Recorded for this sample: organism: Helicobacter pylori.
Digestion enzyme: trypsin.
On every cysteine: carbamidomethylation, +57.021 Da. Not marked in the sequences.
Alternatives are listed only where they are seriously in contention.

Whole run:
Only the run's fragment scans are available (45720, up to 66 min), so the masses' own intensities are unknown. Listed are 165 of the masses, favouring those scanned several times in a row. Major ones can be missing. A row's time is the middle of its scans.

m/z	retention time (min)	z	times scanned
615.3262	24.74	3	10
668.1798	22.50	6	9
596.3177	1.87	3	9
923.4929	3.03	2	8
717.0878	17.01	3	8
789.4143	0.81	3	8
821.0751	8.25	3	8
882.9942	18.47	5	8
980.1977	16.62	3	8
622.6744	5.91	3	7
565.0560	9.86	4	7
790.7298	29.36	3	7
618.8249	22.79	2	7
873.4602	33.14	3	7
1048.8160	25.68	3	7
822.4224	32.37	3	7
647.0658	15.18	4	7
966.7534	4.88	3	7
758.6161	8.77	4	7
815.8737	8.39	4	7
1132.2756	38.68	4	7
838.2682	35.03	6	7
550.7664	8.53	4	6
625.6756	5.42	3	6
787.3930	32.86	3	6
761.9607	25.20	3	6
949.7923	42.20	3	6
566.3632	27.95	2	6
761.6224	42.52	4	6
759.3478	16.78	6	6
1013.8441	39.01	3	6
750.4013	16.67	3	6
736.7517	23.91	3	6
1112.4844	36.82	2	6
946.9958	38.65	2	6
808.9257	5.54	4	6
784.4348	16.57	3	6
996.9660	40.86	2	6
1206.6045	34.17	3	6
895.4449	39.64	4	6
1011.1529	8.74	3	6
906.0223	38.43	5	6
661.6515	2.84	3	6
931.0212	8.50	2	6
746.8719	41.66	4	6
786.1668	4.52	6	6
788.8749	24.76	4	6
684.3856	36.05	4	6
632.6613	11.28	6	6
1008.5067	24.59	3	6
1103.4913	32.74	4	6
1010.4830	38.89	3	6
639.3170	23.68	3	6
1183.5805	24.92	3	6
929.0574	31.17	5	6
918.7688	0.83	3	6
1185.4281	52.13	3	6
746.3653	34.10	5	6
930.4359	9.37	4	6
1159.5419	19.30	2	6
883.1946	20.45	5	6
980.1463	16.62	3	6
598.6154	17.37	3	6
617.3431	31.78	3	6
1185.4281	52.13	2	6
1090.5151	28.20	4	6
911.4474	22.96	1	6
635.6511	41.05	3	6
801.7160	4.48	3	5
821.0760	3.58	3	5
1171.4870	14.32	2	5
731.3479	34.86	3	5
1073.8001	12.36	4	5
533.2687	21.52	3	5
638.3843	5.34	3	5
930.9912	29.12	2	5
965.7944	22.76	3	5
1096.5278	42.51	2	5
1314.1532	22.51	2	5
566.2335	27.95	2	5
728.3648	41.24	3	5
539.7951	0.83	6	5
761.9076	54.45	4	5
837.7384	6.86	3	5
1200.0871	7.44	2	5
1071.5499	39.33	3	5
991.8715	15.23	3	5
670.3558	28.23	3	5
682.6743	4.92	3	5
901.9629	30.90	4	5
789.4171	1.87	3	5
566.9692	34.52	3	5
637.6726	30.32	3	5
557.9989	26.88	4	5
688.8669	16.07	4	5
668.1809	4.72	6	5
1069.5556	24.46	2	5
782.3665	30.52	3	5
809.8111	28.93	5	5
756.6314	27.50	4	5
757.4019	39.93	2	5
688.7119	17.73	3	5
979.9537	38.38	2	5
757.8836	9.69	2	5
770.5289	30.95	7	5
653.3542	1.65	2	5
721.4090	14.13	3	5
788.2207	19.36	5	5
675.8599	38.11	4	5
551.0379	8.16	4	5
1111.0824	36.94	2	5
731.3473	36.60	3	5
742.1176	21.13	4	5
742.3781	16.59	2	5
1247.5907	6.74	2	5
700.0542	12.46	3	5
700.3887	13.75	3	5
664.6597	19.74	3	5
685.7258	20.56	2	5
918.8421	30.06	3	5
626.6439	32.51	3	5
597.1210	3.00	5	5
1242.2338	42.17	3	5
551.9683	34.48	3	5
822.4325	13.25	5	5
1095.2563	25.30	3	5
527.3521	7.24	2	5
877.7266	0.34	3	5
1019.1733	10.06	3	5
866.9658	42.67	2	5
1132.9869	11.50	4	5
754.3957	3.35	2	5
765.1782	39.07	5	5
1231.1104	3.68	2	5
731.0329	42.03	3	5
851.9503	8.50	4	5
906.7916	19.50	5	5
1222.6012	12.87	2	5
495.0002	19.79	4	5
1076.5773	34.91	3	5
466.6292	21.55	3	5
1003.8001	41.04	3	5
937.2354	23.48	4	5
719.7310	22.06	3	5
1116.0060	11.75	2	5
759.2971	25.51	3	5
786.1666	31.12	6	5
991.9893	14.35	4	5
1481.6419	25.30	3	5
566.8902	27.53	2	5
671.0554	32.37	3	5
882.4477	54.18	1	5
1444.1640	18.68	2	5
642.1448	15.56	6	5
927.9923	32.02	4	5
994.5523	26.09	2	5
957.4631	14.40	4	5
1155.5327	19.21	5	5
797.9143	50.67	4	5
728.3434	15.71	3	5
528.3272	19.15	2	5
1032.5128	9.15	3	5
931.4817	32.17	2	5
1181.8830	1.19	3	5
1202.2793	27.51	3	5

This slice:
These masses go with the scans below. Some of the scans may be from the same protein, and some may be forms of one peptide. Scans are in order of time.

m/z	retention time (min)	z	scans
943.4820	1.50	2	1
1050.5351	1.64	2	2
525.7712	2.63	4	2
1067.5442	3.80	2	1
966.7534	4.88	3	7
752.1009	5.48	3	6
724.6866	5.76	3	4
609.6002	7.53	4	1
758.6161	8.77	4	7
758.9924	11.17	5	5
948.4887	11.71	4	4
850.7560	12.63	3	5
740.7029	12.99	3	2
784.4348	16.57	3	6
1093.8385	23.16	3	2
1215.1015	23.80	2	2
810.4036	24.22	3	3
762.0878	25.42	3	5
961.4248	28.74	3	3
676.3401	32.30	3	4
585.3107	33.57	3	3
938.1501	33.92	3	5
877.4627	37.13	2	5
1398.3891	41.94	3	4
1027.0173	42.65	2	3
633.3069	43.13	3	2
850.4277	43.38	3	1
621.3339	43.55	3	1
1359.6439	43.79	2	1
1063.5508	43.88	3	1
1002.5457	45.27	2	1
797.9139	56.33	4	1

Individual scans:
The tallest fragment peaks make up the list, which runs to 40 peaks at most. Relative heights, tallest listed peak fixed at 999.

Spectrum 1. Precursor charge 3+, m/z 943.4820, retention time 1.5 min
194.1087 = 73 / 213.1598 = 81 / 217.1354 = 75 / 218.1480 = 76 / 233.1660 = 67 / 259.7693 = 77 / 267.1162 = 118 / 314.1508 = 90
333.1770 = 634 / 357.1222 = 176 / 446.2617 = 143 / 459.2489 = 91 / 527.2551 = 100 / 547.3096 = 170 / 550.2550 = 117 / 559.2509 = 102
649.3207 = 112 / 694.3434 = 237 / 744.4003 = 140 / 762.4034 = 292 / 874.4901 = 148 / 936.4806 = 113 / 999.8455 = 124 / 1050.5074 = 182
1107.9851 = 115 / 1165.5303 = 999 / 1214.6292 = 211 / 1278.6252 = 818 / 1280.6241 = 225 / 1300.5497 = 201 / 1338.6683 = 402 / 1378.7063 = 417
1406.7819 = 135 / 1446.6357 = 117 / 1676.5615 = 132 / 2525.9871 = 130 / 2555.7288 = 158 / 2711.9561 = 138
Sequences that fit:
- LVSSDFISSPFSAIVIDDQIM(ox)TIGEK (tentative, 55%)
- LVSSDFISSPFSAVIIDDQIM(ox)TIGEK (doubtful, 35%)
Different peptides fit this precursor.
Source protein: Glyceraldehyde-3-phosphate dehydrogenase (AA973_06115, A0A1A9HC52), if the peptide is right
Matched peaks (top candidate): 333.1770 (y3+) | 446.2617 (y4+) | 547.3096 (y5+) | 694.3434 (y6+) | 1050.5074 (y9+) | 1165.5303 (y10+) | 1278.6252 (y11+) | 213.1598 (b2+) | 649.3207 (b6+) | 762.4034 (b7+) | 1338.6683 (b13+) | 1214.6292 (y11-CH4SO+) | 744.4003 (b7-H2O+)

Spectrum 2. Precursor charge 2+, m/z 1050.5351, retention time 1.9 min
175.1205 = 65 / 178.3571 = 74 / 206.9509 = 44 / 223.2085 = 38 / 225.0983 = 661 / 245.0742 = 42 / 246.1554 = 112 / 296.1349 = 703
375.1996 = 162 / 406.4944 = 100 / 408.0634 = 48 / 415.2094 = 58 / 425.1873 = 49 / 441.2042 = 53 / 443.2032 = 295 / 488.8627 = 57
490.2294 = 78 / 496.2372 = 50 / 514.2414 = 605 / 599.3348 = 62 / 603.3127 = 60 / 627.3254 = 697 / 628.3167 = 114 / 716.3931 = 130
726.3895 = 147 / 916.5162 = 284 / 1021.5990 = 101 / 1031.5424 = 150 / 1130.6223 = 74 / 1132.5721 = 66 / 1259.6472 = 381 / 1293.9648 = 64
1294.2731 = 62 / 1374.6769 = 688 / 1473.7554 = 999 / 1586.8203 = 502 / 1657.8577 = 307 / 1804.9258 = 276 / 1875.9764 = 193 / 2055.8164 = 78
Sequences that fit:
- SHAFAIVDEVDSILIDEAR (confident, 99%)
Source protein: Protein translocase subunit SecA (secA, O25475)
Matched peaks: 175.1205 (y1+) | 246.1554 (y2+) | 375.1996 (y3+) | 490.2294 (y4+) | 603.3127 (y5+) | 716.3931 (y6+) | 916.5162 (y8+) | 1031.5424 (y9+) | 1130.6223 (y10+) | 1259.6472 (y11+) | 1374.6769 (y12+) | 1473.7554 (y13+) | 1586.8203 (y14+) | 1657.8577 (y15+) | 1804.9258 (y16+) | 1875.9764 (y17+) | 225.0983 (b2+) | 296.1349 (b3+) | 443.2032 (b4+) | 514.2414 (b5+) | 627.3254 (b6+) | 726.3895 (b7+) | 425.1873 (b4-H2O+) | 496.2372 (b5-H2O+) | 415.2094 (a4+) | 599.3348 (a6+)

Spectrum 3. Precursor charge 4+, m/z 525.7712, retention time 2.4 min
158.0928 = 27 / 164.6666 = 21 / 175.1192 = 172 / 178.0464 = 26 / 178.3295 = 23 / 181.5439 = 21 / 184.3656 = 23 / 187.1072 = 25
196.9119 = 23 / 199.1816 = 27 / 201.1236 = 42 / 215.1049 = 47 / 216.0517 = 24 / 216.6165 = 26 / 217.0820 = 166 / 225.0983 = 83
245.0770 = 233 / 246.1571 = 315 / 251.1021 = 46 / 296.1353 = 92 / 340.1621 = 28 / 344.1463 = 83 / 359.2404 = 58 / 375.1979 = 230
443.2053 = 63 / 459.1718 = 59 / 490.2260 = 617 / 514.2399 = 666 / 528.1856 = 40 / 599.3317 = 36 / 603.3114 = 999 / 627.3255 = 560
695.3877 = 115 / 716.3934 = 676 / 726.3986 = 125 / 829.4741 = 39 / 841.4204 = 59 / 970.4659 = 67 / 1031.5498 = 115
The same neutral mass as scan 2, in a different charge state and at about the same time. Recurring here: that scan's b7+, y1+, y2+, y3+, y4+, y5+, y6+ and y9+.
Sequences that fit:
- SHAFAIVDEVDSILIDEAR (confident, 99%)
Source protein: Protein translocase subunit SecA (secA, O25475)
Matched peaks: 175.1192 (y1+) | 246.1571 (y2+) | 375.1979 (y3+) | 490.2260 (y4+) | 603.3114 (y5+) | 716.3934 (y6+) | 829.4741 (y7+) | 1031.5498 (y9+) | 225.0983 (b2+) | 296.1353 (b3+) | 443.2053 (b4+) | 514.2399 (b5+) | 627.3255 (b6+) | 726.3986 (b7+) | 841.4204 (b8+) | 970.4659 (b9+) | 158.0928 (y1-NH3+) | 599.3317 (a6+) | 187.1072 (int VD-CO) | 201.1236 (int SI) | 215.1049 (int VD) | 217.0820 (int DE-CO) | 245.0770 (int DE) | 344.1463 (int VDE) | 459.1718 (int DEVD)

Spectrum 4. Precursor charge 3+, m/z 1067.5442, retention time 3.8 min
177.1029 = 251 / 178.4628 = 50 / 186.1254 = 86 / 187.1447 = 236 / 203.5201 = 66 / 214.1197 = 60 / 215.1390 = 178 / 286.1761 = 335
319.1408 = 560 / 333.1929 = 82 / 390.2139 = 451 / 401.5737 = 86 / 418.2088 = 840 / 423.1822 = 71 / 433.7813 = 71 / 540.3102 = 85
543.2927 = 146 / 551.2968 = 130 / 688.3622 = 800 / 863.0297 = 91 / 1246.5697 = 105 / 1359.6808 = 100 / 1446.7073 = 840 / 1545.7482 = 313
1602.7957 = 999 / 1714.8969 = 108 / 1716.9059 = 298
Sequences that fit: not identified
A peptide near this m/z would explain some peaks: GFNVIGVSIDSEQVHFAWK/2 at m/z 1067.04, with 319.1408 (b3+) | 333.1929 (y2+) | 418.2088 (b4+) | 551.2968 (y4+) | 1446.7073 (y12+) | 1602.7957 (y14+)

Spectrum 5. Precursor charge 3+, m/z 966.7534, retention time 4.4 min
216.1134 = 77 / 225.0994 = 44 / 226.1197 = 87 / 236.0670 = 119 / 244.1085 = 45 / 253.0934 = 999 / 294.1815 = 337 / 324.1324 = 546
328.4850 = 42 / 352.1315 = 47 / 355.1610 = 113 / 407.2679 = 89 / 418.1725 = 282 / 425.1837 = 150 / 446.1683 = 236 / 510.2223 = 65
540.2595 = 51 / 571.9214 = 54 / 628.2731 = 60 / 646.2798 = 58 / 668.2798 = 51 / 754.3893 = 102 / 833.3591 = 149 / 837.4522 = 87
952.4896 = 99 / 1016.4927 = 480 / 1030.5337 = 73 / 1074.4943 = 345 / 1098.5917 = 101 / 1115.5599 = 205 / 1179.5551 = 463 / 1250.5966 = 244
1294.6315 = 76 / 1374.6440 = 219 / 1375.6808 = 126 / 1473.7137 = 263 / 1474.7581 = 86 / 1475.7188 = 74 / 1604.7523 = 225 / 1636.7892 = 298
Sequences that fit:
- DSGWISLCTCNPQEAYDFTLM(ox)AFR (fairly confident, 90%)
Source protein: 2-oxoacid:ferredoxin oxidoreductase subunit alpha (HGK51_05280, A0ABD7CCW7)
Matched peaks: 540.2595 (y4+) | 754.3893 (y6+) | 1016.4927 (y8+) | 1179.5551 (y9+) | 1250.5966 (y10+) | 1604.7523 (y13+) | 446.1683 (b4+) | 646.2798 (b6+) | 952.4896 (y8-CH4SO+) | 1115.5599 (y9-CH4SO+) | 628.2731 (b6-H2O+) | 418.1725 (a4+) | 355.1610 (int PQE)

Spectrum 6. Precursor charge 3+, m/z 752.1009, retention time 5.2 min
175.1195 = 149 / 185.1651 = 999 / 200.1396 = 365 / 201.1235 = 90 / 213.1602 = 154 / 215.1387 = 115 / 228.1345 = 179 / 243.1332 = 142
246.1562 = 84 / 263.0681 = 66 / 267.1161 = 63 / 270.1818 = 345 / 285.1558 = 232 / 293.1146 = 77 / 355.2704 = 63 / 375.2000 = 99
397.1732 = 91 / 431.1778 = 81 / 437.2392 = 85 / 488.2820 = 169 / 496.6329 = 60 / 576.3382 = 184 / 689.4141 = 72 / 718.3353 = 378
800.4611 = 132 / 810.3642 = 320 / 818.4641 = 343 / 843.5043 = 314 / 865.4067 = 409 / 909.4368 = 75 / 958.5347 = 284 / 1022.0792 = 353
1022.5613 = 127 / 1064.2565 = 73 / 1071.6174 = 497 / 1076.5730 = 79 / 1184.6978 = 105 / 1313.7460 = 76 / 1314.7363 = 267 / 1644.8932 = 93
Sequences that fit:
- LVGINISMLELLDNKLEIAR (confident, 99%)
Source protein: a variant or close relative of NAD(P)H-hydrate epimerase (nnrE, A0ABD7CE03)
Matched peaks: 175.1195 (y1+) | 246.1562 (y2+) | 488.2820 (y4+) | 843.5043 (y7+) | 958.5347 (y8+) | 1071.6174 (y9+) | 1184.6978 (y10+) | 1313.7460 (y11+) | 1644.8932 (y14+) | 213.1602 (b2+) | 270.1818 (b3+) | 818.4641 (b15-H2O++) | 185.1651 (a2+) | 200.1396 (int IN-CO) | 201.1235 (int IS) | 215.1387 (int LE-CO) | 228.1345 (int IN) | 243.1332 (int LE) | 285.1558 (int GIN)

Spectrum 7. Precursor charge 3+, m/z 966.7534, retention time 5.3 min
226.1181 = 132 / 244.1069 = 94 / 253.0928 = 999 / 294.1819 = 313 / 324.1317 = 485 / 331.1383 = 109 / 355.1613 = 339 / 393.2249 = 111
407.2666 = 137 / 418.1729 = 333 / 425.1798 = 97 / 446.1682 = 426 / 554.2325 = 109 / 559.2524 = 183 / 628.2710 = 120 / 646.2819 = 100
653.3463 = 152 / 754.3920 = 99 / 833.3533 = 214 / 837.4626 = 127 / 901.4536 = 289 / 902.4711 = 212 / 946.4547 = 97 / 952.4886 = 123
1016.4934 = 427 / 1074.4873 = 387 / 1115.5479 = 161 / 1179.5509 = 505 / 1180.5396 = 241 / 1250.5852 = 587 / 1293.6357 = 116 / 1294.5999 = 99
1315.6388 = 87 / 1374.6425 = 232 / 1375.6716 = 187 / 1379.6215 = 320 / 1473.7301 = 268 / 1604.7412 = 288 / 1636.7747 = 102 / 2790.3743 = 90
Same precursor as scan 5. Shared peaks include that scan's b4+, b6+, y6+, y8+, y9+, y10+ and y13+.
Sequences that fit:
- DSGWISLCTCNPQEAYDFTLM(ox)AFR (confident, 99%)
Source protein: 2-oxoacid:ferredoxin oxidoreductase subunit alpha (HGK51_05280, A0ABD7CCW7)
Matched peaks: 393.2249 (y3+) | 653.3463 (y5+) | 754.3920 (y6+) | 901.4536 (y7+) | 1016.4934 (y8+) | 1179.5509 (y9+) | 1250.5852 (y10+) | 1379.6215 (y11+) | 1604.7412 (y13+) | 446.1682 (b4+) | 559.2524 (b5+) | 646.2819 (b6+) | 837.4626 (y7-CH4SO+) | 952.4886 (y8-CH4SO+) | 1115.5479 (y9-CH4SO+) | 1315.6388 (y11-CH4SO+) | 628.2710 (b6-H2O+) | 418.1729 (a4+) | 331.1383 (int SGW) | 355.1613 (int PQE)
Looks chimeric with: DHATFNFLQWYVSEQHEEEVLFK/3 at m/z 966.13, with 253.0928 (b2+) | 294.1819 (y2+) | 324.1317 (b3+) | 407.2666 (y3+) | 425.1798 (b4+) | 833.3533 (b7+) | 1473.7301 (y12+)

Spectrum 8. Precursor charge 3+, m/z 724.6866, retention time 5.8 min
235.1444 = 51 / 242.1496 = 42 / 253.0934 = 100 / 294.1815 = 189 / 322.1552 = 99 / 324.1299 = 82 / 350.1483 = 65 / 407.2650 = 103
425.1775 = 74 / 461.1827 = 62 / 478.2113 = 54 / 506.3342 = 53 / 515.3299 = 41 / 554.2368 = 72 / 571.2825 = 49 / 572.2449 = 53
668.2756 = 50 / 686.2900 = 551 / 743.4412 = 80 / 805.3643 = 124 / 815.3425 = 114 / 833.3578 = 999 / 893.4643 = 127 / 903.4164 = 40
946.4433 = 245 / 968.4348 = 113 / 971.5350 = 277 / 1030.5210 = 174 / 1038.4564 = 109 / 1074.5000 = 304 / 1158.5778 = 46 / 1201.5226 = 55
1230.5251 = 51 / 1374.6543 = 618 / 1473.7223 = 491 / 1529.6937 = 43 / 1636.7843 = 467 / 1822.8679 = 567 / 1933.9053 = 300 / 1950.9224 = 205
Sequences that fit:
- EN(deam)HLEWVEYPMDILLNR (doubtful, 25%)
- EN(deam)HLEWVEYPMDILINR (doubtful, 25%)
- none of these (tentative, 50%)
These differ only by I and L, which have the same mass.
Source protein: Bifunctional DNA-directed RNA polymerase subunit beta-beta' (rpoBC, O25806), if the peptide is right
Matched peaks (top candidate): 515.3299 (y4+) | 743.4412 (y6+) | 971.5350 (y8+) | 1038.4564 (b8+) | 1201.5226 (b9+)

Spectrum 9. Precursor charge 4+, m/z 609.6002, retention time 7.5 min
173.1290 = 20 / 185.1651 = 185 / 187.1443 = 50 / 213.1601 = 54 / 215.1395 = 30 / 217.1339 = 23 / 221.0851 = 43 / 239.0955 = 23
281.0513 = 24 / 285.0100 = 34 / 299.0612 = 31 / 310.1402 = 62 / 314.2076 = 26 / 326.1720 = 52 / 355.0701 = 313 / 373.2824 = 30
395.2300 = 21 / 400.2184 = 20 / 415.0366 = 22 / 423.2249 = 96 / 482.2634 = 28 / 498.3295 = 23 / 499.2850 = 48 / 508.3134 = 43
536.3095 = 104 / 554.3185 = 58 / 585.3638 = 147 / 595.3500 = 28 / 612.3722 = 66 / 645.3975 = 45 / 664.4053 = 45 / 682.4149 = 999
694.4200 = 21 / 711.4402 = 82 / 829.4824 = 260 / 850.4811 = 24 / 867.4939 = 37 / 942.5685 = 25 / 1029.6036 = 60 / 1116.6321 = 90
Sequences that fit:
- GANTLIAHQGQVFINILGSVALAK (tentative, 60%)
- none of these (tentative, 40%)
Source protein: a variant or close relative of NAD(P)H-hydrate epimerase (nnrE, A0ABD7CE03), if the peptide is right
Matched peaks: 645.3975 (y7+) | 829.4824 (y16++) | 482.2634 (b10++) | 314.2076 (y3-NH3+) | 664.4053 (y13-NH3++)
Looks chimeric with: VITLANVSSLFPPDLIK/3 at m/z 609.69, with 213.1601 (b2+) | 373.2824 (y3+) | 498.3295 (b5+) | 585.3638 (y5+) | 612.3722 (b6+) | 682.4149 (y6+) | 711.4402 (b7+) | 942.5685 (y8+) | 1029.6036 (y9+) | 1116.6321 (y10+)

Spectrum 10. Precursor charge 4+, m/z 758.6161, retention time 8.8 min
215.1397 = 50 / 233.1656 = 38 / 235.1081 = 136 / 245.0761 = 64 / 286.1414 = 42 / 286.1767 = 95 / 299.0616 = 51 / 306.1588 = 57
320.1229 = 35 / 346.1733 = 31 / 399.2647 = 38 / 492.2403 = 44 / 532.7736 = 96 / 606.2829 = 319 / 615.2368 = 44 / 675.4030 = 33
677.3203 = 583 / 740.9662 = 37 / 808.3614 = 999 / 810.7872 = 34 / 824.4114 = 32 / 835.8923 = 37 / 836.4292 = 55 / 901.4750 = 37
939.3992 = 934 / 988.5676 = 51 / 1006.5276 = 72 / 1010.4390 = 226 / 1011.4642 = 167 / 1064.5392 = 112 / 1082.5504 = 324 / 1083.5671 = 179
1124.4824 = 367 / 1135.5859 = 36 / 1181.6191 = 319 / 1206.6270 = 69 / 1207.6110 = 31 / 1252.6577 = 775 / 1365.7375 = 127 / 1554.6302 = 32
Sequences that fit:
- GVELSSHLTSAVALIGDEQNAMMANWMR (fairly confident, 90%)
Source protein: Chaperone protein HtpG (htpG, P56116)
Matched peaks: 306.1588 (y2+) | 492.2403 (y3+) | 606.2829 (y4+) | 677.3203 (y5+) | 808.3614 (y6+) | 939.3992 (y7+) | 1010.4390 (y8+) | 1124.4824 (y9+) | 286.1414 (b3+) | 1082.5504 (b11+) | 1181.6191 (b12+) | 1252.6577 (b13+) | 1365.7375 (b14+) | 1064.5392 (b11-H2O+) | 532.7736 (b11-H2O++) | 215.1397 (int LT) | 245.0761 (int DE)

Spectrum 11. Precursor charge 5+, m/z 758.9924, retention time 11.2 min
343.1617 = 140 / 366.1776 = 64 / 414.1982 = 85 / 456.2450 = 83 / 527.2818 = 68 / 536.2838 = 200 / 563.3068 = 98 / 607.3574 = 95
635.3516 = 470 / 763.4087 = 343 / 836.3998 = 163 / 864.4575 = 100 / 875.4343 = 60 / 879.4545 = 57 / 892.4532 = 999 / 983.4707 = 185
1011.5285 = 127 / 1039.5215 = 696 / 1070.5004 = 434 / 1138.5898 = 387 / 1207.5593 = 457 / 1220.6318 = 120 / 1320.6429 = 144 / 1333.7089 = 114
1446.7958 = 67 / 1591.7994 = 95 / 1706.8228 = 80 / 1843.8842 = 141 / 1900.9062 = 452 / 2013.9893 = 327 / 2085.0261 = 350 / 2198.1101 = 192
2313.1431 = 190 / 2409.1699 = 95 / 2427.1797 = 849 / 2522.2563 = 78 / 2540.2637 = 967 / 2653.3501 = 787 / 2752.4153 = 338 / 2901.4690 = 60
Sequences that fit:
- IHDLGVQEFVIINDLALGHDASIIHSFSADSESLK (confident, 99%)
Source protein: a variant or close relative of Bifunctional DNA-directed RNA polymerase subunit beta-beta' (rpoBC, O25806)
Matched peaks: 563.3068 (y5+) | 836.3998 (y8+) | 983.4707 (y9+) | 1070.5004 (y10+) | 1207.5593 (y11+) | 1320.6429 (y12+) | 1591.7994 (y15+) | 1706.8228 (y16+) | 1843.8842 (y17+) | 1900.9062 (y18+) | 2013.9893 (y19+) | 2085.0261 (y20+) | 2198.1101 (y21+) | 2313.1431 (y22+) | 2427.1797 (y23+) | 2540.2637 (y24+) | 2653.3501 (y25+) | 2752.4153 (y26+) | 366.1776 (b3+) | 536.2838 (b5+) | 635.3516 (b6+) | 763.4087 (b7+) | 892.4532 (b8+) | 1039.5215 (b9+) | 1138.5898 (b10+) | 2409.1699 (y23-H2O+) | 2522.2563 (y24-H2O+) | 875.4343 (b8-NH3+) | 607.3574 (a6+) | 864.4575 (a8+) | 1011.5285 (a9+) | 343.1617 (int IND) | 414.1982 (int GVQE) | 456.2450 (int IIND)

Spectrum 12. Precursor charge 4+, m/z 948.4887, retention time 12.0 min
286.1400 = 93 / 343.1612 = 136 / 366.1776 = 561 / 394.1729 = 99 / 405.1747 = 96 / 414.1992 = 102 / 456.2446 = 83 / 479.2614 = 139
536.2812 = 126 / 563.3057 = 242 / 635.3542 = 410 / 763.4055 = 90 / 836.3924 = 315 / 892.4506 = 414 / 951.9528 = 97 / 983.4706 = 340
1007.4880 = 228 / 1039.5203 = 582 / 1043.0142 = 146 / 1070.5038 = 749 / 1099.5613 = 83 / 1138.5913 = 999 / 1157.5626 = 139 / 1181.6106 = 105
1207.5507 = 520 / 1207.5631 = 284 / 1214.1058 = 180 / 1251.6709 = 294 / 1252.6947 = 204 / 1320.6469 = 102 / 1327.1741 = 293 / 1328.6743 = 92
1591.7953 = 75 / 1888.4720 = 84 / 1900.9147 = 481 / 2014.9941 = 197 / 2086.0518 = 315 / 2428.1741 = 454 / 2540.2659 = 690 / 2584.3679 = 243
Same neutral mass as scan 11, in a different charge state. Shared peaks include scan 11's y8+, y9+, y10+, y11+, y12+, y15+, y18+ and y24+.
Sequences that fit:
- IHDLGVQEFVIINDLALGHDASIIHSFSADSESLK (confident, 99%)
Source protein: a variant or close relative of Bifunctional DNA-directed RNA polymerase subunit beta-beta' (rpoBC, O25806)
Matched peaks: 563.3057 (y5+) | 836.3924 (y8+) | 983.4706 (y9+) | 1070.5038 (y10+) | 1207.5631 (y11+) | 1320.6469 (y12+) | 1591.7953 (y15+) | 1900.9147 (y18+) | 1007.4880 (y19++) | 1043.0142 (y20++) | 1099.5613 (y21++) | 1214.1058 (y23++) | 2540.2659 (y24+) | 1327.1741 (y25++) | 366.1776 (b3+) | 479.2614 (b4+) | 536.2812 (b5+) | 635.3542 (b6+) | 763.4055 (b7+) | 892.4506 (b8+) | 1039.5203 (b9+) | 1138.5913 (b10+) | 1251.6709 (b11+) | 2584.3679 (b24+) | 286.1400 (int DLG) | 343.1612 (int IND) | 405.1747 (int QEF) | 414.1992 (int GVQE) | 456.2446 (int IIND)

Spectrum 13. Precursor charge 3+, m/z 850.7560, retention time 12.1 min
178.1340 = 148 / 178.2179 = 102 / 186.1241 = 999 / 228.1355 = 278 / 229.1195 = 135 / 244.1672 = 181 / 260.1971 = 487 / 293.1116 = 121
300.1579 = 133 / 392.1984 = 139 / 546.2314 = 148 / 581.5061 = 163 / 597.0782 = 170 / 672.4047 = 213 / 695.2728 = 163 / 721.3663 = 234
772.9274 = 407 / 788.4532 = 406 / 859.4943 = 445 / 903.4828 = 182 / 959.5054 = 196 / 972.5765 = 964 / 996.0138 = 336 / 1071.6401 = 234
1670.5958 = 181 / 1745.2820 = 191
Sequences that fit:
- NVWCANFN(deam)GGMQVVLAGIKDDLK (tentative, 55%)
- NVWCANFNGGMQ(deam)VVLAGIKDDLK (doubtful, 30%)
- none of these (doubtful, 15%)
The fragments leave the site open.
Source protein: Malonyl CoA-acyl carrier protein transacylase (fenF, A0AAD1DAT6)
Matched peaks (top candidate): 260.1971 (y2+) | 788.4532 (y7+) | 859.4943 (y8+) | 972.5765 (y9+) | 1071.6401 (y10+) | 903.4828 (y17++) | 996.0138 (y19++) | 186.1241 (a2+) | 228.1355 (int QV) | 229.1195 (int DL)

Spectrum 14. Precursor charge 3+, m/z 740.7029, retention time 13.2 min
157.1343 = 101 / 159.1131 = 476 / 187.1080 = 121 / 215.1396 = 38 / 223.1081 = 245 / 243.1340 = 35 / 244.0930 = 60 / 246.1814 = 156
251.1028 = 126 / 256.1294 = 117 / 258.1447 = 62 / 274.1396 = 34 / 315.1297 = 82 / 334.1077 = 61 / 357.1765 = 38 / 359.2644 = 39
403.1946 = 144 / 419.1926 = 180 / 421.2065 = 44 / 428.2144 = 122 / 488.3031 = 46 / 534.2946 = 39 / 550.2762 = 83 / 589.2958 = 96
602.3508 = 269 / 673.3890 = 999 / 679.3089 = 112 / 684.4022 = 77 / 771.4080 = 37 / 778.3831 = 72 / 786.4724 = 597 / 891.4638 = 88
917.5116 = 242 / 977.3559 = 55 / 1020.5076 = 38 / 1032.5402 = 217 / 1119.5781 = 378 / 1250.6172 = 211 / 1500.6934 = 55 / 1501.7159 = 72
Sequences that fit:
- SVSYIGLSYMSDMLANEIVK (confident, 99%)
Source protein: a variant or close relative of Outer membrane protein assembly factor BamA (bamA, O25369)
Matched peaks: 246.1814 (y2+) | 359.2644 (y3+) | 488.3031 (y4+) | 602.3508 (y5+) | 673.3890 (y6+) | 786.4724 (y7+) | 917.5116 (y8+) | 1032.5402 (y9+) | 1119.5781 (y10+) | 1250.6172 (y11+) | 187.1080 (b2+) | 274.1396 (b3+) | 256.1294 (b3-H2O+) | 419.1926 (b4-H2O+) | 589.2958 (b6-H2O+) | 159.1131 (a2+) | 215.1396 (int EI-CO) | 223.1081 (int SY-CO) | 243.1340 (int EI) | 251.1028 (int SY) | 258.1447 (int GLS) | 315.1297 (int ANE) | 334.1077 (int MSD) | 357.1765 (int NEI) | 421.2065 (int SYIG) | 428.2144 (int LANE)
Looks chimeric with: QDM(ox)VDDQELLELVEM(ox)EVR/3 at m/z 741.68, with 244.0930 (b2+) | 679.3089 (y5+) | 891.4638 (y7+) | 977.3559 (b8+) | 1020.5076 (y8+)

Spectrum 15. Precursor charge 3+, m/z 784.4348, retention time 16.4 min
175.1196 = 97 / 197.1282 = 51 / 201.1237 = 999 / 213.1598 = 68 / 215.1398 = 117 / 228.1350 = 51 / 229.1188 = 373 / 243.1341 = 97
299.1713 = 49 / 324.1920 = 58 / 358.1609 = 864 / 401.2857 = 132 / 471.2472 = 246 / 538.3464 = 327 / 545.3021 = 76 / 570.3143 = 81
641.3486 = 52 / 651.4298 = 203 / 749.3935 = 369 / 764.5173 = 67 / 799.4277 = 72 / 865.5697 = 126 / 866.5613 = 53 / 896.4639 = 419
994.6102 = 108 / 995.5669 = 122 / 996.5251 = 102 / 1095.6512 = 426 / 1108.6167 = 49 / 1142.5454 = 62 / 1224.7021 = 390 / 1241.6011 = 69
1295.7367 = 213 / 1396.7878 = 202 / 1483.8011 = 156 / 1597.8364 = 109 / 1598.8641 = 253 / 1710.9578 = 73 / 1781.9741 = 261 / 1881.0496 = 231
Sequences that fit:
- DIEIVAINSTAETETLLHLIR (tentative, 50%)
- DIEIVAINSTAETETLLHLLR (tentative, 50%)
These differ only by I and L, which have the same mass.
Source protein: Glyceraldehyde-3-phosphate dehydrogenase (AA973_06115, A0A1A9HC52)
Matched peaks (top candidate): 175.1196 (y1+) | 401.2857 (y3+) | 538.3464 (y4+) | 651.4298 (y5+) | 764.5173 (y6+) | 865.5697 (y7+) | 994.6102 (y8+) | 1095.6512 (y9+) | 1224.7021 (y10+) | 1295.7367 (y11+) | 1396.7878 (y12+) | 1483.8011 (y13+) | 1597.8364 (y14+) | 799.4277 (y14++) | 1710.9578 (y15+) | 1781.9741 (y16+) | 1881.0496 (y17+) | 229.1188 (b2+) | 358.1609 (b3+) | 471.2472 (b4+) | 570.3143 (b5+) | 641.3486 (b6+) | 201.1237 (a2+) | 197.1282 (int TL-H2O) | 213.1598 (int IV) | 215.1398 (int TL) | 243.1341 (int IE)
Looks chimeric with: GVAANLEEDSVGVIVFGFGNNIK/3 at m/z 783.74, with 228.1350 (b3+) | 299.1713 (b4+) | 545.3021 (y5+) | 749.3935 (y7+) | 896.4639 (y8+) | 1108.6167 (y10+) | 1241.6011 (b13+)

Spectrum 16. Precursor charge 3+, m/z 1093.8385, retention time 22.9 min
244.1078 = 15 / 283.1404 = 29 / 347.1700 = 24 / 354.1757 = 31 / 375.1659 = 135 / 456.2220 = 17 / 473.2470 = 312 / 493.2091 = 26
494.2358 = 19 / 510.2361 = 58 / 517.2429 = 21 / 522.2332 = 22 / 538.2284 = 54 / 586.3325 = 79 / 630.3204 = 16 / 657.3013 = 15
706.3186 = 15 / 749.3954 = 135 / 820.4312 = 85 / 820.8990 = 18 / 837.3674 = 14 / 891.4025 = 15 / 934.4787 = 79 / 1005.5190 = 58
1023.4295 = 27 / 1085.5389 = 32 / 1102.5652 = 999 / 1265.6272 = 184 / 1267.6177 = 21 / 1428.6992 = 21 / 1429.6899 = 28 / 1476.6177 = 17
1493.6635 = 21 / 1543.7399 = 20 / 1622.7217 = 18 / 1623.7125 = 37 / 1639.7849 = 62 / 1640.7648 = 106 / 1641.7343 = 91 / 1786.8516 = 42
Sequences that fit:
- GLGWEYMGEWNGLFPNYYPANAYLPGGSR (tentative, 50%)
- GIGWEYMGEWNGLFPNYYPANAYLPGGSR (tentative, 50%)
These differ only by I and L, which have the same mass.
Source protein: Outer membrane beta-barrel protein HofC (BIZ48_07650, A0A1Q9JBT2)
Matched peaks (top candidate): 473.2470 (y5+) | 586.3325 (y6+) | 749.3954 (y7+) | 820.4312 (y8+) | 934.4787 (y9+) | 1005.5190 (y10+) | 1102.5652 (y11+) | 1265.6272 (y12+) | 1428.6992 (y13+) | 1639.7849 (y15+) | 1786.8516 (y16+) | 706.3186 (b6+) | 837.3674 (b7+) | 1023.4295 (b9+) | 1493.6635 (b13+) | 456.2220 (y5-NH3+) | 1085.5389 (y11-NH3+) | 1476.6177 (b13-NH3+) | 1622.7217 (b14-H2O+) | 1623.7125 (b14-NH3+) | 244.1078 (int GW) | 283.1404 (int PAN) | 354.1757 (int PANA) | 375.1659 (int PNY) | 517.2429 (int PANAY) | 522.2332 (int FPNY) | 538.2284 (int PNYY)

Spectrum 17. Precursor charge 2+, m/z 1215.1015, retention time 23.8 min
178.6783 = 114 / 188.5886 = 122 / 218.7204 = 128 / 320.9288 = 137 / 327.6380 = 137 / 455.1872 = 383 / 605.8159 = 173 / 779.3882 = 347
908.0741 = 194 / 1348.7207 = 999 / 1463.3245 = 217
Sequences that fit:
- NAPNNEDLNVTLQNIFNEIEK (tentative, 60%)
- none of these (tentative, 40%)
Source protein: a variant or close relative of site-specific DNA-methyltransferase (adenine-specific) (EC518_01845, A0A438XZ86), if the peptide is right
Matched peaks: 779.3882 (y6+) | 1348.7207 (y11+) | 455.1872 (int PNNE)

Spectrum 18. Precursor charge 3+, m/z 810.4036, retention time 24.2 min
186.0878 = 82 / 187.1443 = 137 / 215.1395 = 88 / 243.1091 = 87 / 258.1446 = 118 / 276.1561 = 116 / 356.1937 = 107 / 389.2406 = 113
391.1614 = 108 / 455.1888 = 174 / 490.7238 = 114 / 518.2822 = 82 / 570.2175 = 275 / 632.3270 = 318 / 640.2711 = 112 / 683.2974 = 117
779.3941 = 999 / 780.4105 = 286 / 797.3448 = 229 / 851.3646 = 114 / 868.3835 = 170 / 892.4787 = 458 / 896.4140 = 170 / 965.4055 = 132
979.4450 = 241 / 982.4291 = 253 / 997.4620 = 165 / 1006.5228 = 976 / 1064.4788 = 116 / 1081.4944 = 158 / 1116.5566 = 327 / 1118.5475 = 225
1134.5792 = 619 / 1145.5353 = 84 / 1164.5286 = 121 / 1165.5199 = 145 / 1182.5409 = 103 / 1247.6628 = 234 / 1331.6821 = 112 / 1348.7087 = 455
Sequences that fit:
- NAPNNEDLNVTLQNIFNEIEK (confident, 99%)
Source protein: a variant or close relative of site-specific DNA-methyltransferase (adenine-specific) (EC518_01845, A0A438XZ86)
Matched peaks: 276.1561 (y2+) | 389.2406 (y3+) | 518.2822 (y4+) | 632.3270 (y5+) | 779.3941 (y6+) | 892.4787 (y7+) | 1006.5228 (y8+) | 1134.5792 (y9+) | 1247.6628 (y10+) | 1348.7087 (y11+) | 186.0878 (b2+) | 640.2711 (b6+) | 868.3835 (b8+) | 982.4291 (b9+) | 1081.4944 (b10+) | 1182.5409 (b11+) | 258.1446 (y2-H2O+) | 1331.6821 (y11-NH3+) | 965.4055 (b9-NH3+) | 1164.5286 (b11-H2O+) | 1165.5199 (b11-NH3+) | 187.1443 (int TL-CO) | 215.1395 (int TL) | 243.1091 (int QN) | 356.1937 (int LQN) | 391.1614 (int FNE) | 455.1888 (int PNNE) | 570.2175 (int PNNED) | 683.2974 (int PNNEDL)

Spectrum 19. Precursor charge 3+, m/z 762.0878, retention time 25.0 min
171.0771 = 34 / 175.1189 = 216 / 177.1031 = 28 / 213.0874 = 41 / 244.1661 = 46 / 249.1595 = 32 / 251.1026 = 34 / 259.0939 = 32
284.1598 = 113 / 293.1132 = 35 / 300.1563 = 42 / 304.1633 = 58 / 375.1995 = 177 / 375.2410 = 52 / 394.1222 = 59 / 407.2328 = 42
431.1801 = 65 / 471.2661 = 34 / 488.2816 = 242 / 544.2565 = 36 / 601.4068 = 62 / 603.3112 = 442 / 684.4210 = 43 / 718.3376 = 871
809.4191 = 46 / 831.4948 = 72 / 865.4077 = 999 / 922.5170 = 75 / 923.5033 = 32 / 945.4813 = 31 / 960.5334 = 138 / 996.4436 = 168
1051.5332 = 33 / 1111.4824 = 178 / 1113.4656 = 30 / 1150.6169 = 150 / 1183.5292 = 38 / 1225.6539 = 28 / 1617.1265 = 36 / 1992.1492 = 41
Sequences that fit:
- IPM(ox)ILVLGNEEVETEILSIR (fairly confident, 90%)
Source protein: Threonine--tRNA ligase (thrS, P56071)
Matched peaks: 175.1189 (y1+) | 375.2410 (y3+) | 601.4068 (y5+) | 831.4948 (y7+) | 960.5334 (y8+) | 471.2661 (b4+) | 1225.6539 (b11+)

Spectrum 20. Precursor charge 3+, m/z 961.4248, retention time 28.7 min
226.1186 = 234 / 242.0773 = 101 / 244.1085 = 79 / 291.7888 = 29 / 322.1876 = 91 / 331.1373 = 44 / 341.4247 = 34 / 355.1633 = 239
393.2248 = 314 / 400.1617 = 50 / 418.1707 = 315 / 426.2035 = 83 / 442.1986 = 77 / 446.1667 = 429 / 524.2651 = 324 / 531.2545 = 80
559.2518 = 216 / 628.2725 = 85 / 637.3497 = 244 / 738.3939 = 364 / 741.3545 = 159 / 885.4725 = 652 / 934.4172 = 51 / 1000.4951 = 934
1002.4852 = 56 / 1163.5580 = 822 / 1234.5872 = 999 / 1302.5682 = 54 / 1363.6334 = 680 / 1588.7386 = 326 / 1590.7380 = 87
Compared with scan 5, the neutral mass is about 15.99 Da lighter. The peaks in common include scan 5's b4+. Shifted by that mass: that scan's y4+ to 524.2651, y6+ to 738.3939, y8+ to 1000.4951, y9+ to 1163.5580, y10+ to 1234.5872.
Sequences that fit:
- DSGWISLCTCNPQEAYDFTLMAFR (confident, 99%)
Source protein: 2-oxoacid:ferredoxin oxidoreductase subunit alpha (HGK51_05280, A0ABD7CCW7)
Matched peaks: 322.1876 (y2+) | 393.2248 (y3+) | 524.2651 (y4+) | 637.3497 (y5+) | 738.3939 (y6+) | 885.4725 (y7+) | 1000.4951 (y8+) | 1163.5580 (y9+) | 1234.5872 (y10+) | 1363.6334 (y11+) | 1588.7386 (y13+) | 446.1667 (b4+) | 559.2518 (b5+) | 242.0773 (b3-H2O+) | 628.2725 (b6-H2O+) | 741.3545 (b7-H2O+) | 418.1707 (a4+) | 531.2545 (a5+) | 226.1186 (int PQ) | 244.1085 (int GW) | 355.1633 (int PQE)

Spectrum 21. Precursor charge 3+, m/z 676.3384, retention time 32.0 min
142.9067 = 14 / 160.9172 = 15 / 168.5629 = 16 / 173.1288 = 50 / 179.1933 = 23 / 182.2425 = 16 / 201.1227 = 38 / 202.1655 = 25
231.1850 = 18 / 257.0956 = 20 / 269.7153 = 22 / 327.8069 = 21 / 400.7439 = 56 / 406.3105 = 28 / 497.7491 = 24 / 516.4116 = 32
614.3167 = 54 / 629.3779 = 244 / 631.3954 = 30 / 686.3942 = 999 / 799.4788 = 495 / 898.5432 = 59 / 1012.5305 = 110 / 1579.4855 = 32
Sequences that fit: unknown
A peptide near this m/z would explain some peaks: SLVENAIEVGIVIGGGNIIR/3 at m/z 675.06, with 201.1227 (b2+) | 614.3167 (b6+) | 686.3942 (y7+) | 799.4788 (y8+) | 898.5432 (y9+) | 1012.5305 (b10+)

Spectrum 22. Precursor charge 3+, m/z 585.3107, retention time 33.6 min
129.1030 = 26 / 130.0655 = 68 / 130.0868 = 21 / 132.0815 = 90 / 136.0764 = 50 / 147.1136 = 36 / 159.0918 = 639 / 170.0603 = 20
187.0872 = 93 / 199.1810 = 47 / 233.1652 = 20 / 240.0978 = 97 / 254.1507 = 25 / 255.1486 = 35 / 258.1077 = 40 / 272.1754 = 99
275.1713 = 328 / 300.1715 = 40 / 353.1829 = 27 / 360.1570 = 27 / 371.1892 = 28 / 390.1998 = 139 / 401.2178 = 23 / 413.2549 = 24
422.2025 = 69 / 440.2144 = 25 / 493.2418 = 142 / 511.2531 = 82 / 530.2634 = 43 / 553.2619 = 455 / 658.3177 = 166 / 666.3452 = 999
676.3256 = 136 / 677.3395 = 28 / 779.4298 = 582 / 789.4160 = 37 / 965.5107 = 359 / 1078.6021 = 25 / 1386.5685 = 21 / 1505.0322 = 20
Sequences that fit:
- EQLSAFIWLLYDGAK (confident, 99%)
Source protein: Chaperone protein HtpG (htpG, P56116)
Matched peaks: 147.1136 (y1+) | 275.1713 (y3+) | 390.1998 (y4+) | 553.2619 (y5+) | 666.3452 (y6+) | 779.4298 (y7+) | 965.5107 (y8+) | 1078.6021 (y9+) | 258.1077 (b2+) | 371.1892 (b3+) | 676.3256 (b6+) | 789.4160 (b7+) | 129.1030 (y1-H2O+) | 130.0868 (y1-NH3+) | 187.0872 (y4-NH3++) | 240.0978 (b2-H2O+) | 353.1829 (b3-H2O+) | 440.2144 (b4-H2O+) | 511.2531 (b5-H2O+) | 658.3177 (b6-H2O+) | 272.1754 (int IW-CO) | 300.1715 (int IW) | 413.2549 (int IWL) | 136.0764 (Y immonium) | 159.0918 (W immonium)

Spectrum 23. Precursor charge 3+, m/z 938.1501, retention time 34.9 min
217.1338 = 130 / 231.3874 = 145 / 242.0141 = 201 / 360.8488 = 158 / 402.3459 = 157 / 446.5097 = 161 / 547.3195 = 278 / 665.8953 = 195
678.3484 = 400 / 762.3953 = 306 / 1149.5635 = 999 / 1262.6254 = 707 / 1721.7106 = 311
Sequences that fit:
- LVSSDFISSPFSAIVIDDQIMTIGEK (doubtful, 30%)
- LVSSDFISSPFSAVIIDDQIMTIGEK (doubtful, 30%)
- none of these (tentative, 40%)
Different peptides fit this precursor.
Source protein: Glyceraldehyde-3-phosphate dehydrogenase (AA973_06115, A0A1A9HC52), if the peptide is right
Matched peaks (top candidate): 547.3195 (y5+) | 678.3484 (y6+) | 1149.5635 (y10+) | 1262.6254 (y11+) | 762.3953 (b7+)

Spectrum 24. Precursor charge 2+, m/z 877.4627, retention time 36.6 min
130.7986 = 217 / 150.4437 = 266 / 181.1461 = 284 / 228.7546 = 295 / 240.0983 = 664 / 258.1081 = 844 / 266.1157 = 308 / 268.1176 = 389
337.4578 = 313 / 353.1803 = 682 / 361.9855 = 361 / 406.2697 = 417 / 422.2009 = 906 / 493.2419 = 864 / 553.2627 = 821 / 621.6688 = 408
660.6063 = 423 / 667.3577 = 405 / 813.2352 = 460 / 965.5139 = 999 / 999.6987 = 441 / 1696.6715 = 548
Same neutral mass as scan 22, at another charge, but 3 min later. The peaks in common include that scan's b2+, y5+ and y8+.
Sequences that fit:
- EQLSAFIWLLYDGAK (tentative, 60%)
- none of these (tentative, 40%)
Source protein: Chaperone protein HtpG (htpG, P56116), if the peptide is right
Matched peaks: 553.2627 (y5+) | 965.5139 (y8+) | 258.1081 (b2+) | 240.0983 (b2-H2O+) | 353.1803 (b3-H2O+)

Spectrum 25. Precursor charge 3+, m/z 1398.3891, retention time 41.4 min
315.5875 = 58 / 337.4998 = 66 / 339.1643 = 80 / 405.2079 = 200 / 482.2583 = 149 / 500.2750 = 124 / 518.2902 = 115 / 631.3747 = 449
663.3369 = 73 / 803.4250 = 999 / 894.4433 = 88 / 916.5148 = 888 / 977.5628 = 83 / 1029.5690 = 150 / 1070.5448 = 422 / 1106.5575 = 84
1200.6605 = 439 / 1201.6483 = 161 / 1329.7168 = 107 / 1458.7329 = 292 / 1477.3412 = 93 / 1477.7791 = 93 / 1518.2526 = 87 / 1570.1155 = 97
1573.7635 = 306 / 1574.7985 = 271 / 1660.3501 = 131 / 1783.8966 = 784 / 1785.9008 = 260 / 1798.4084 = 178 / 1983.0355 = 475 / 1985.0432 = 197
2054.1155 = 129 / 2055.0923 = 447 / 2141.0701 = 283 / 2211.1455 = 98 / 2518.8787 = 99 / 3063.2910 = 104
Sequences that fit:
- IVGETIYLTAIQEDSHVIAPASTPIDEEGNILGDLIETR (fairly confident, 85%)
- none of these (doubtful, 15%)
Source protein: a variant or close relative of Bifunctional DNA-directed RNA polymerase subunit beta-beta' (rpoBC, O25806)
Matched peaks: 405.2079 (y3+) | 518.2902 (y4+) | 631.3747 (y5+) | 803.4250 (y7+) | 916.5148 (y8+) | 1200.6605 (y11+) | 1329.7168 (y12+) | 1458.7329 (y13+) | 1573.7635 (y14+) | 1783.8966 (y16+) | 1070.5448 (y20++) | 2211.1455 (y21+) | 500.2750 (b5+) | 1983.0355 (b18+) | 2054.1155 (b19+) | 482.2583 (b5-H2O+)

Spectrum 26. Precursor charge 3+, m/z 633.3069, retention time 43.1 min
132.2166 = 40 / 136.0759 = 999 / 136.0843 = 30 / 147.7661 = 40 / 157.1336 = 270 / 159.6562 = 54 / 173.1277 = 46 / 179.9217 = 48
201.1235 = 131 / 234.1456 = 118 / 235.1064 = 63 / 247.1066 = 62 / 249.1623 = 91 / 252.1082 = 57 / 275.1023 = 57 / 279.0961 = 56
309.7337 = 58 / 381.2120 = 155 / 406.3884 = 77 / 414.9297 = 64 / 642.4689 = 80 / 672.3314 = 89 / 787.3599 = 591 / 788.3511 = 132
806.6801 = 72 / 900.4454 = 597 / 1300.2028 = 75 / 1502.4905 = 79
Sequences that fit:
- ALEYGIGMYLDYQFSK (fairly confident, 90%)
Source protein: Outer membrane beta-barrel protein HofC (BIZ48_07650, A0A1Q9JBT2)
Matched peaks: 234.1456 (y2+) | 381.2120 (y3+) | 672.3314 (y5+) | 787.3599 (y6+) | 900.4454 (y7+) | 157.1336 (a2+) | 235.1064 (int FS) | 279.0961 (int DY) | 136.0759 (Y immonium)

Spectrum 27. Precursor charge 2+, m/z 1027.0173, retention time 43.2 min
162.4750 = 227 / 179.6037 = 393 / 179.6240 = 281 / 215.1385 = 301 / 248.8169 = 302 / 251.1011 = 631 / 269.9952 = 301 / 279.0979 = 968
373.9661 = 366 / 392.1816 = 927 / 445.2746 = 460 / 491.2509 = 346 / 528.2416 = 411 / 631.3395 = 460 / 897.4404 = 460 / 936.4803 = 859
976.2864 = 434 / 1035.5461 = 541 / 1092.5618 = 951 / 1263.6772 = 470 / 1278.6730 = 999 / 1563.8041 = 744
Sequences that fit:
- DYIVANNEVVIVDEFTGR (fairly confident, 90%)
Source protein: Protein translocase subunit SecA (secA, O25475)
Matched peaks: 936.4803 (y8+) | 1035.5461 (y9+) | 279.0979 (b2+) | 392.1816 (b3+) | 491.2509 (b4+) | 251.1011 (a2+)

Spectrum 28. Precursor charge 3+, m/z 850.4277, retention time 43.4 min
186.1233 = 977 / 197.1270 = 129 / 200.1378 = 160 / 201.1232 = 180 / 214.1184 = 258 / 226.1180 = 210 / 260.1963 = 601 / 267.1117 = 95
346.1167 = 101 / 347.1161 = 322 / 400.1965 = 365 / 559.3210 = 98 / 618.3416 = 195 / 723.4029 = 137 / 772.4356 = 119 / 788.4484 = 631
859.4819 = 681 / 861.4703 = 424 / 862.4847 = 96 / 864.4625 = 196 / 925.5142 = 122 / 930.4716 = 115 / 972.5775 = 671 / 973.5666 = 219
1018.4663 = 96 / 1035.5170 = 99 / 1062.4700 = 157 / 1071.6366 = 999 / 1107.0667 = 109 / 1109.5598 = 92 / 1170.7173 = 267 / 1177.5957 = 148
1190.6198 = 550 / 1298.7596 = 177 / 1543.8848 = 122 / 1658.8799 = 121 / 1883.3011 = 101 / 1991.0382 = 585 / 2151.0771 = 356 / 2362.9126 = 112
Sequences that fit:
- NVWCANFNGGMQVVLAGIKDDLK (confident, 99%)
Source protein: Malonyl CoA-acyl carrier protein transacylase (fenF, A0AAD1DAT6)
Matched peaks: 260.1963 (y2+) | 618.3416 (y5+) | 788.4484 (y7+) | 859.4819 (y8+) | 972.5775 (y9+) | 1071.6366 (y10+) | 1170.7173 (y11+) | 1298.7596 (y12+) | 772.4356 (y15++) | 214.1184 (b2+) | 400.1965 (b3+) | 186.1233 (a2+) | 346.1167 (int CAN) | 347.1161 (int WC)

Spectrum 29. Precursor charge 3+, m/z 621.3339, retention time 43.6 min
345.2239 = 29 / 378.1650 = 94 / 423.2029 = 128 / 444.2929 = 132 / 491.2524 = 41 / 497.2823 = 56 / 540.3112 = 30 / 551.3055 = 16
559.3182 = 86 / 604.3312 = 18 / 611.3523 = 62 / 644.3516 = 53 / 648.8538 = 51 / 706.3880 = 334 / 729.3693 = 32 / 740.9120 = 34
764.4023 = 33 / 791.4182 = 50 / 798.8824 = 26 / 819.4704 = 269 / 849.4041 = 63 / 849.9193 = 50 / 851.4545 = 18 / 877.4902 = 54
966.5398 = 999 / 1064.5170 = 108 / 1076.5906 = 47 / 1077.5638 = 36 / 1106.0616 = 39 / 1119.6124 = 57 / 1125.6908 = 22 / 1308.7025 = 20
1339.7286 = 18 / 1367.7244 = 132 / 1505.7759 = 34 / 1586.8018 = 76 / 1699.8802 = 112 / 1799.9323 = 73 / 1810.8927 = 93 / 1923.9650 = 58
Sequences that fit: unidentified

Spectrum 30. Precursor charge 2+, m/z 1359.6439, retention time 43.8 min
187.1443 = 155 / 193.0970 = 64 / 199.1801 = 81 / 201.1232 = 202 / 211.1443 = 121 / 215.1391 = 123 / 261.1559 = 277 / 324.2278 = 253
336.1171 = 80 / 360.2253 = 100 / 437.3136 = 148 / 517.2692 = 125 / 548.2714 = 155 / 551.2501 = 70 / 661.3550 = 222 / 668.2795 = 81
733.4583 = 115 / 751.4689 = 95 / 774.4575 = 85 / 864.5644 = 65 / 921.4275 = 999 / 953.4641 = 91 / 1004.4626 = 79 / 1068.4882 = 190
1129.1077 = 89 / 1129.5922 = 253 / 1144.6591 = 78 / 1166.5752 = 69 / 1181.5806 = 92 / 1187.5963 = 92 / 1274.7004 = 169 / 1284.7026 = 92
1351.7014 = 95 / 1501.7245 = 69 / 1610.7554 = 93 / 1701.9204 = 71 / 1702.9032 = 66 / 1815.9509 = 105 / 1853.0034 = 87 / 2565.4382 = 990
Sequences that fit:
- GYDVLLLSDEIDAFVM(ox)PGVNEYDK (tentative, 60%)
- none of these (tentative, 40%)
Source protein: Chaperone protein HtpG (htpG, P56116), if the peptide is right
Matched peaks: 668.2795 (y5+) | 921.4275 (y8+) | 336.1171 (b3+) | 548.2714 (b5+) | 661.3550 (b6+) | 1004.4626 (y9-CH4SO+) | 193.0970 (a2+)

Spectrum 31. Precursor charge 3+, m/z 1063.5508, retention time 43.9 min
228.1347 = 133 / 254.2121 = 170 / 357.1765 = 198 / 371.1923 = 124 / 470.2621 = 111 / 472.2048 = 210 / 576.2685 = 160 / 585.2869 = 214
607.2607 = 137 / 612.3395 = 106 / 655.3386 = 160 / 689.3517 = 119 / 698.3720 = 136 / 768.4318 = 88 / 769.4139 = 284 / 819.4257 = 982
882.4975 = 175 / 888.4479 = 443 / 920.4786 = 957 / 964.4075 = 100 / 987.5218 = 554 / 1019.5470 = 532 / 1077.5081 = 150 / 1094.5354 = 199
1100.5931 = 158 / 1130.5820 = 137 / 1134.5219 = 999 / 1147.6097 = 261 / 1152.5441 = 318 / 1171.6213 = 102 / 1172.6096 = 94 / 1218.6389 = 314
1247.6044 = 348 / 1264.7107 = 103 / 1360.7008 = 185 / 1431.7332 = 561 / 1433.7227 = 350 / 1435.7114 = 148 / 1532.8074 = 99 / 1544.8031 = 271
Sequences that fit:
- ALFEDIQAVIAEQLNVDTAQVTPEAEFVK (fairly confident, 90%)
Source protein: a variant or close relative of Acyl carrier protein (acpP, Q9ZLS1)
Matched peaks: 819.4257 (y7+) | 920.4786 (y8+) | 1019.5470 (y9+) | 1147.6097 (y10+) | 1218.6389 (y11+) | 576.2685 (b5+) | 689.3517 (b6+) | 888.4479 (b8+) | 987.5218 (b9+) | 1100.5931 (b10+) | 1171.6213 (b11+) | 1130.5820 (y10-NH3+) | 228.1347 (int LN) | 357.1765 (int DIQ) | 371.1923 (int EQL)

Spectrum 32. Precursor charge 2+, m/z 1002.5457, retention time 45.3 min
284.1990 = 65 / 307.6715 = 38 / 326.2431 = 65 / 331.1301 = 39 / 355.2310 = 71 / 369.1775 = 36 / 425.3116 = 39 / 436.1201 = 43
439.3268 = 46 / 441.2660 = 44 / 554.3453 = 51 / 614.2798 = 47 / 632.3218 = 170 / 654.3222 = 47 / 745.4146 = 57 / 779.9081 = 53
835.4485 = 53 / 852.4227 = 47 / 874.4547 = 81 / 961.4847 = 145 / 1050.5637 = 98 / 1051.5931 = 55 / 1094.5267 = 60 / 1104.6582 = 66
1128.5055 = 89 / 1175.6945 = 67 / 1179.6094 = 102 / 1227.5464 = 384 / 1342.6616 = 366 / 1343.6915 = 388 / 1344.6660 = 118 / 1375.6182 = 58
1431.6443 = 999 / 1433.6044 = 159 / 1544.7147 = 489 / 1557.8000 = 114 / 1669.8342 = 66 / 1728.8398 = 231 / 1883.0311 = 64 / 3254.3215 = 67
Sequences that fit:
- LKM(ox)LQNIPAYALSEPTAK (tentative, 60%)
- none of these (tentative, 40%)
Source protein: Uroporphyrinogen-III synthase (C2842_06355, A0AAC8N1Z3), if the peptide is right
Matched peaks: 632.3218 (y6+) | 745.4146 (y7+) | 1050.5637 (y10+) | 961.4847 (y9-H2O+)

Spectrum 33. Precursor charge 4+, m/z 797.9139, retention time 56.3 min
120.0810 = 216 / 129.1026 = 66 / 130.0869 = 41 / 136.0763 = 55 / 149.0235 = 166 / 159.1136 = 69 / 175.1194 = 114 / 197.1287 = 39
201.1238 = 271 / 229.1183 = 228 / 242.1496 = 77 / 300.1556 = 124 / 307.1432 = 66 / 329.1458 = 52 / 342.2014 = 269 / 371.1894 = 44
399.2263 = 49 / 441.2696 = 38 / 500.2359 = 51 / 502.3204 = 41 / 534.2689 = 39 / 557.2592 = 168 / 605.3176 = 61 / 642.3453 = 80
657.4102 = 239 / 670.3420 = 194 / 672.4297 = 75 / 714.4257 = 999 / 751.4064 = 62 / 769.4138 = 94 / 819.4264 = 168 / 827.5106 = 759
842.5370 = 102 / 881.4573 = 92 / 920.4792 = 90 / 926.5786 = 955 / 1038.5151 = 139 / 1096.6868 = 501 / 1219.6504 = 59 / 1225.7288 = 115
Sequences that fit:
- ALFEDIQAVIAEQLNVDTAQVTPEAEFVK (tentative, 60%)
- none of these (tentative, 40%)
Source protein: a variant or close relative of Acyl carrier protein (acpP, Q9ZLS1), if the peptide is right
Matched peaks: 197.1287 (y3++) | 819.4264 (y7+) | 920.4792 (y8+) | 129.1026 (y1-H2O+) | 130.0869 (y1-NH3+) | 120.0810 (F immonium)

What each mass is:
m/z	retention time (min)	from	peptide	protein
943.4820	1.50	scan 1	LVSSDFISSPFSAIVIDDQIM(ox)TIGEK (uncertain)	Glyceraldehyde-3-phosphate dehydrogenase (A0A1A9HC52), if the peptide is right
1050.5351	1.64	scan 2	SHAFAIVDEVDSILIDEAR	secA
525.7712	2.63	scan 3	SHAFAIVDEVDSILIDEAR	secA
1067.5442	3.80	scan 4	unassigned	-
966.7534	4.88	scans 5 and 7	DSGWISLCTCNPQEAYDFTLM(ox)AFR	2-oxoacid:ferredoxin oxidoreductase subunit alpha (A0ABD7CCW7)
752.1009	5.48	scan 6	LVGINISMLELLDNKLEIAR	a variant or close relative of nnrE
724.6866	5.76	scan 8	EN(deam)HLEWVEYPMDILLNR (only a guess)	rpoBC, if the peptide is right
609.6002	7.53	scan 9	GANTLIAHQGQVFINILGSVALAK (uncertain)	a variant or close relative of nnrE, if the peptide is right
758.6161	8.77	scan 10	GVELSSHLTSAVALIGDEQNAMMANWMR	htpG
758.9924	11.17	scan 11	IHDLGVQEFVIINDLALGHDASIIHSFSADSESLK	a variant or close relative of rpoBC
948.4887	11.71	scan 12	IHDLGVQEFVIINDLALGHDASIIHSFSADSESLK	a variant or close relative of rpoBC
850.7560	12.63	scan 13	NVWCANFN(deam)GGMQVVLAGIKDDLK (site uncertain)	fenF
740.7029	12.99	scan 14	SVSYIGLSYMSDMLANEIVK	a variant or close relative of bamA
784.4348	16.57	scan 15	DIEIVAINSTAETETLLHLIR (I or L uncertain)	Glyceraldehyde-3-phosphate dehydrogenase (A0A1A9HC52)
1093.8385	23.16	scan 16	GLGWEYMGEWNGLFPNYYPANAYLPGGSR (I or L uncertain)	Outer membrane beta-barrel protein HofC (A0A1Q9JBT2)
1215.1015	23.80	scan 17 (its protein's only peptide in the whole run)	NAPNNEDLNVTLQNIFNEIEK (uncertain)	a variant or close relative of site-specific DNA-methyltransferase (adenine-specific) (A0A438XZ86), if the peptide is right (rests on one peptide)
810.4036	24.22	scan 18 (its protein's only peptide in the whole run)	NAPNNEDLNVTLQNIFNEIEK	a variant or close relative of site-specific DNA-methyltransferase (adenine-specific) (A0A438XZ86) (rests on one peptide)
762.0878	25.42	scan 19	IPM(ox)ILVLGNEEVETEILSIR	thrS
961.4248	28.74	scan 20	DSGWISLCTCNPQEAYDFTLMAFR	2-oxoacid:ferredoxin oxidoreductase subunit alpha (A0ABD7CCW7)
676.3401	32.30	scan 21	unassigned	-
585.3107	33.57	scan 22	EQLSAFIWLLYDGAK	htpG
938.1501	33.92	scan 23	LVSSDFISSPFSAIVIDDQIMTIGEK (only a guess)	Glyceraldehyde-3-phosphate dehydrogenase (A0A1A9HC52), if the peptide is right
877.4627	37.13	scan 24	EQLSAFIWLLYDGAK (uncertain)	htpG, if the peptide is right
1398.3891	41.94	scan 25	IVGETIYLTAIQEDSHVIAPASTPIDEEGNILGDLIETR	a variant or close relative of rpoBC
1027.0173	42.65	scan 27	DYIVANNEVVIVDEFTGR	secA
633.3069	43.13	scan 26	ALEYGIGMYLDYQFSK	Outer membrane beta-barrel protein HofC (A0A1Q9JBT2)
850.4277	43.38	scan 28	NVWCANFNGGMQVVLAGIKDDLK	fenF
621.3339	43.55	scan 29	unassigned	-
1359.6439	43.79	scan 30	GYDVLLLSDEIDAFVM(ox)PGVNEYDK (uncertain)	htpG, if the peptide is right
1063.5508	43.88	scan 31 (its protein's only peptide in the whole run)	ALFEDIQAVIAEQLNVDTAQVTPEAEFVK	a variant or close relative of acpP (rests on one peptide)
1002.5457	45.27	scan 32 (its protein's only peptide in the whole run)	LKM(ox)LQNIPAYALSEPTAK (uncertain)	Uroporphyrinogen-III synthase (A0AAC8N1Z3), if the peptide is right (rests on one peptide)
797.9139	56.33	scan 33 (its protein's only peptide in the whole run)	ALFEDIQAVIAEQLNVDTAQVTPEAEFVK (uncertain)	a variant or close relative of acpP, if the peptide is right (rests on one peptide)

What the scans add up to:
- Scans 2, 3 and 27: 2 peptides of Protein translocase subunit SecA (secA, O25475). These scans cover residues 209-227 and 314-331 of its 865 residues.
- Scans 10 and 22: 2 peptides of Chaperone protein HtpG (htpG, P56116). These scans cover residues 523-550 and 582-596 of its 621 residues. Scans 24 and 30 may belong here too.
- Scans 11, 12 and 25: 2 peptides of Bifunctional DNA-directed RNA polymerase subunit beta-beta' (rpoBC, O25806) or of its close relatives. Scan 8 may belong here too.
- Scans 16 and 26: 2 peptides of Outer membrane beta-barrel protein HofC (BIZ48_07650, A0A1Q9JBT2). These scans cover residues 144-172 and 439-454 of its 528 residues.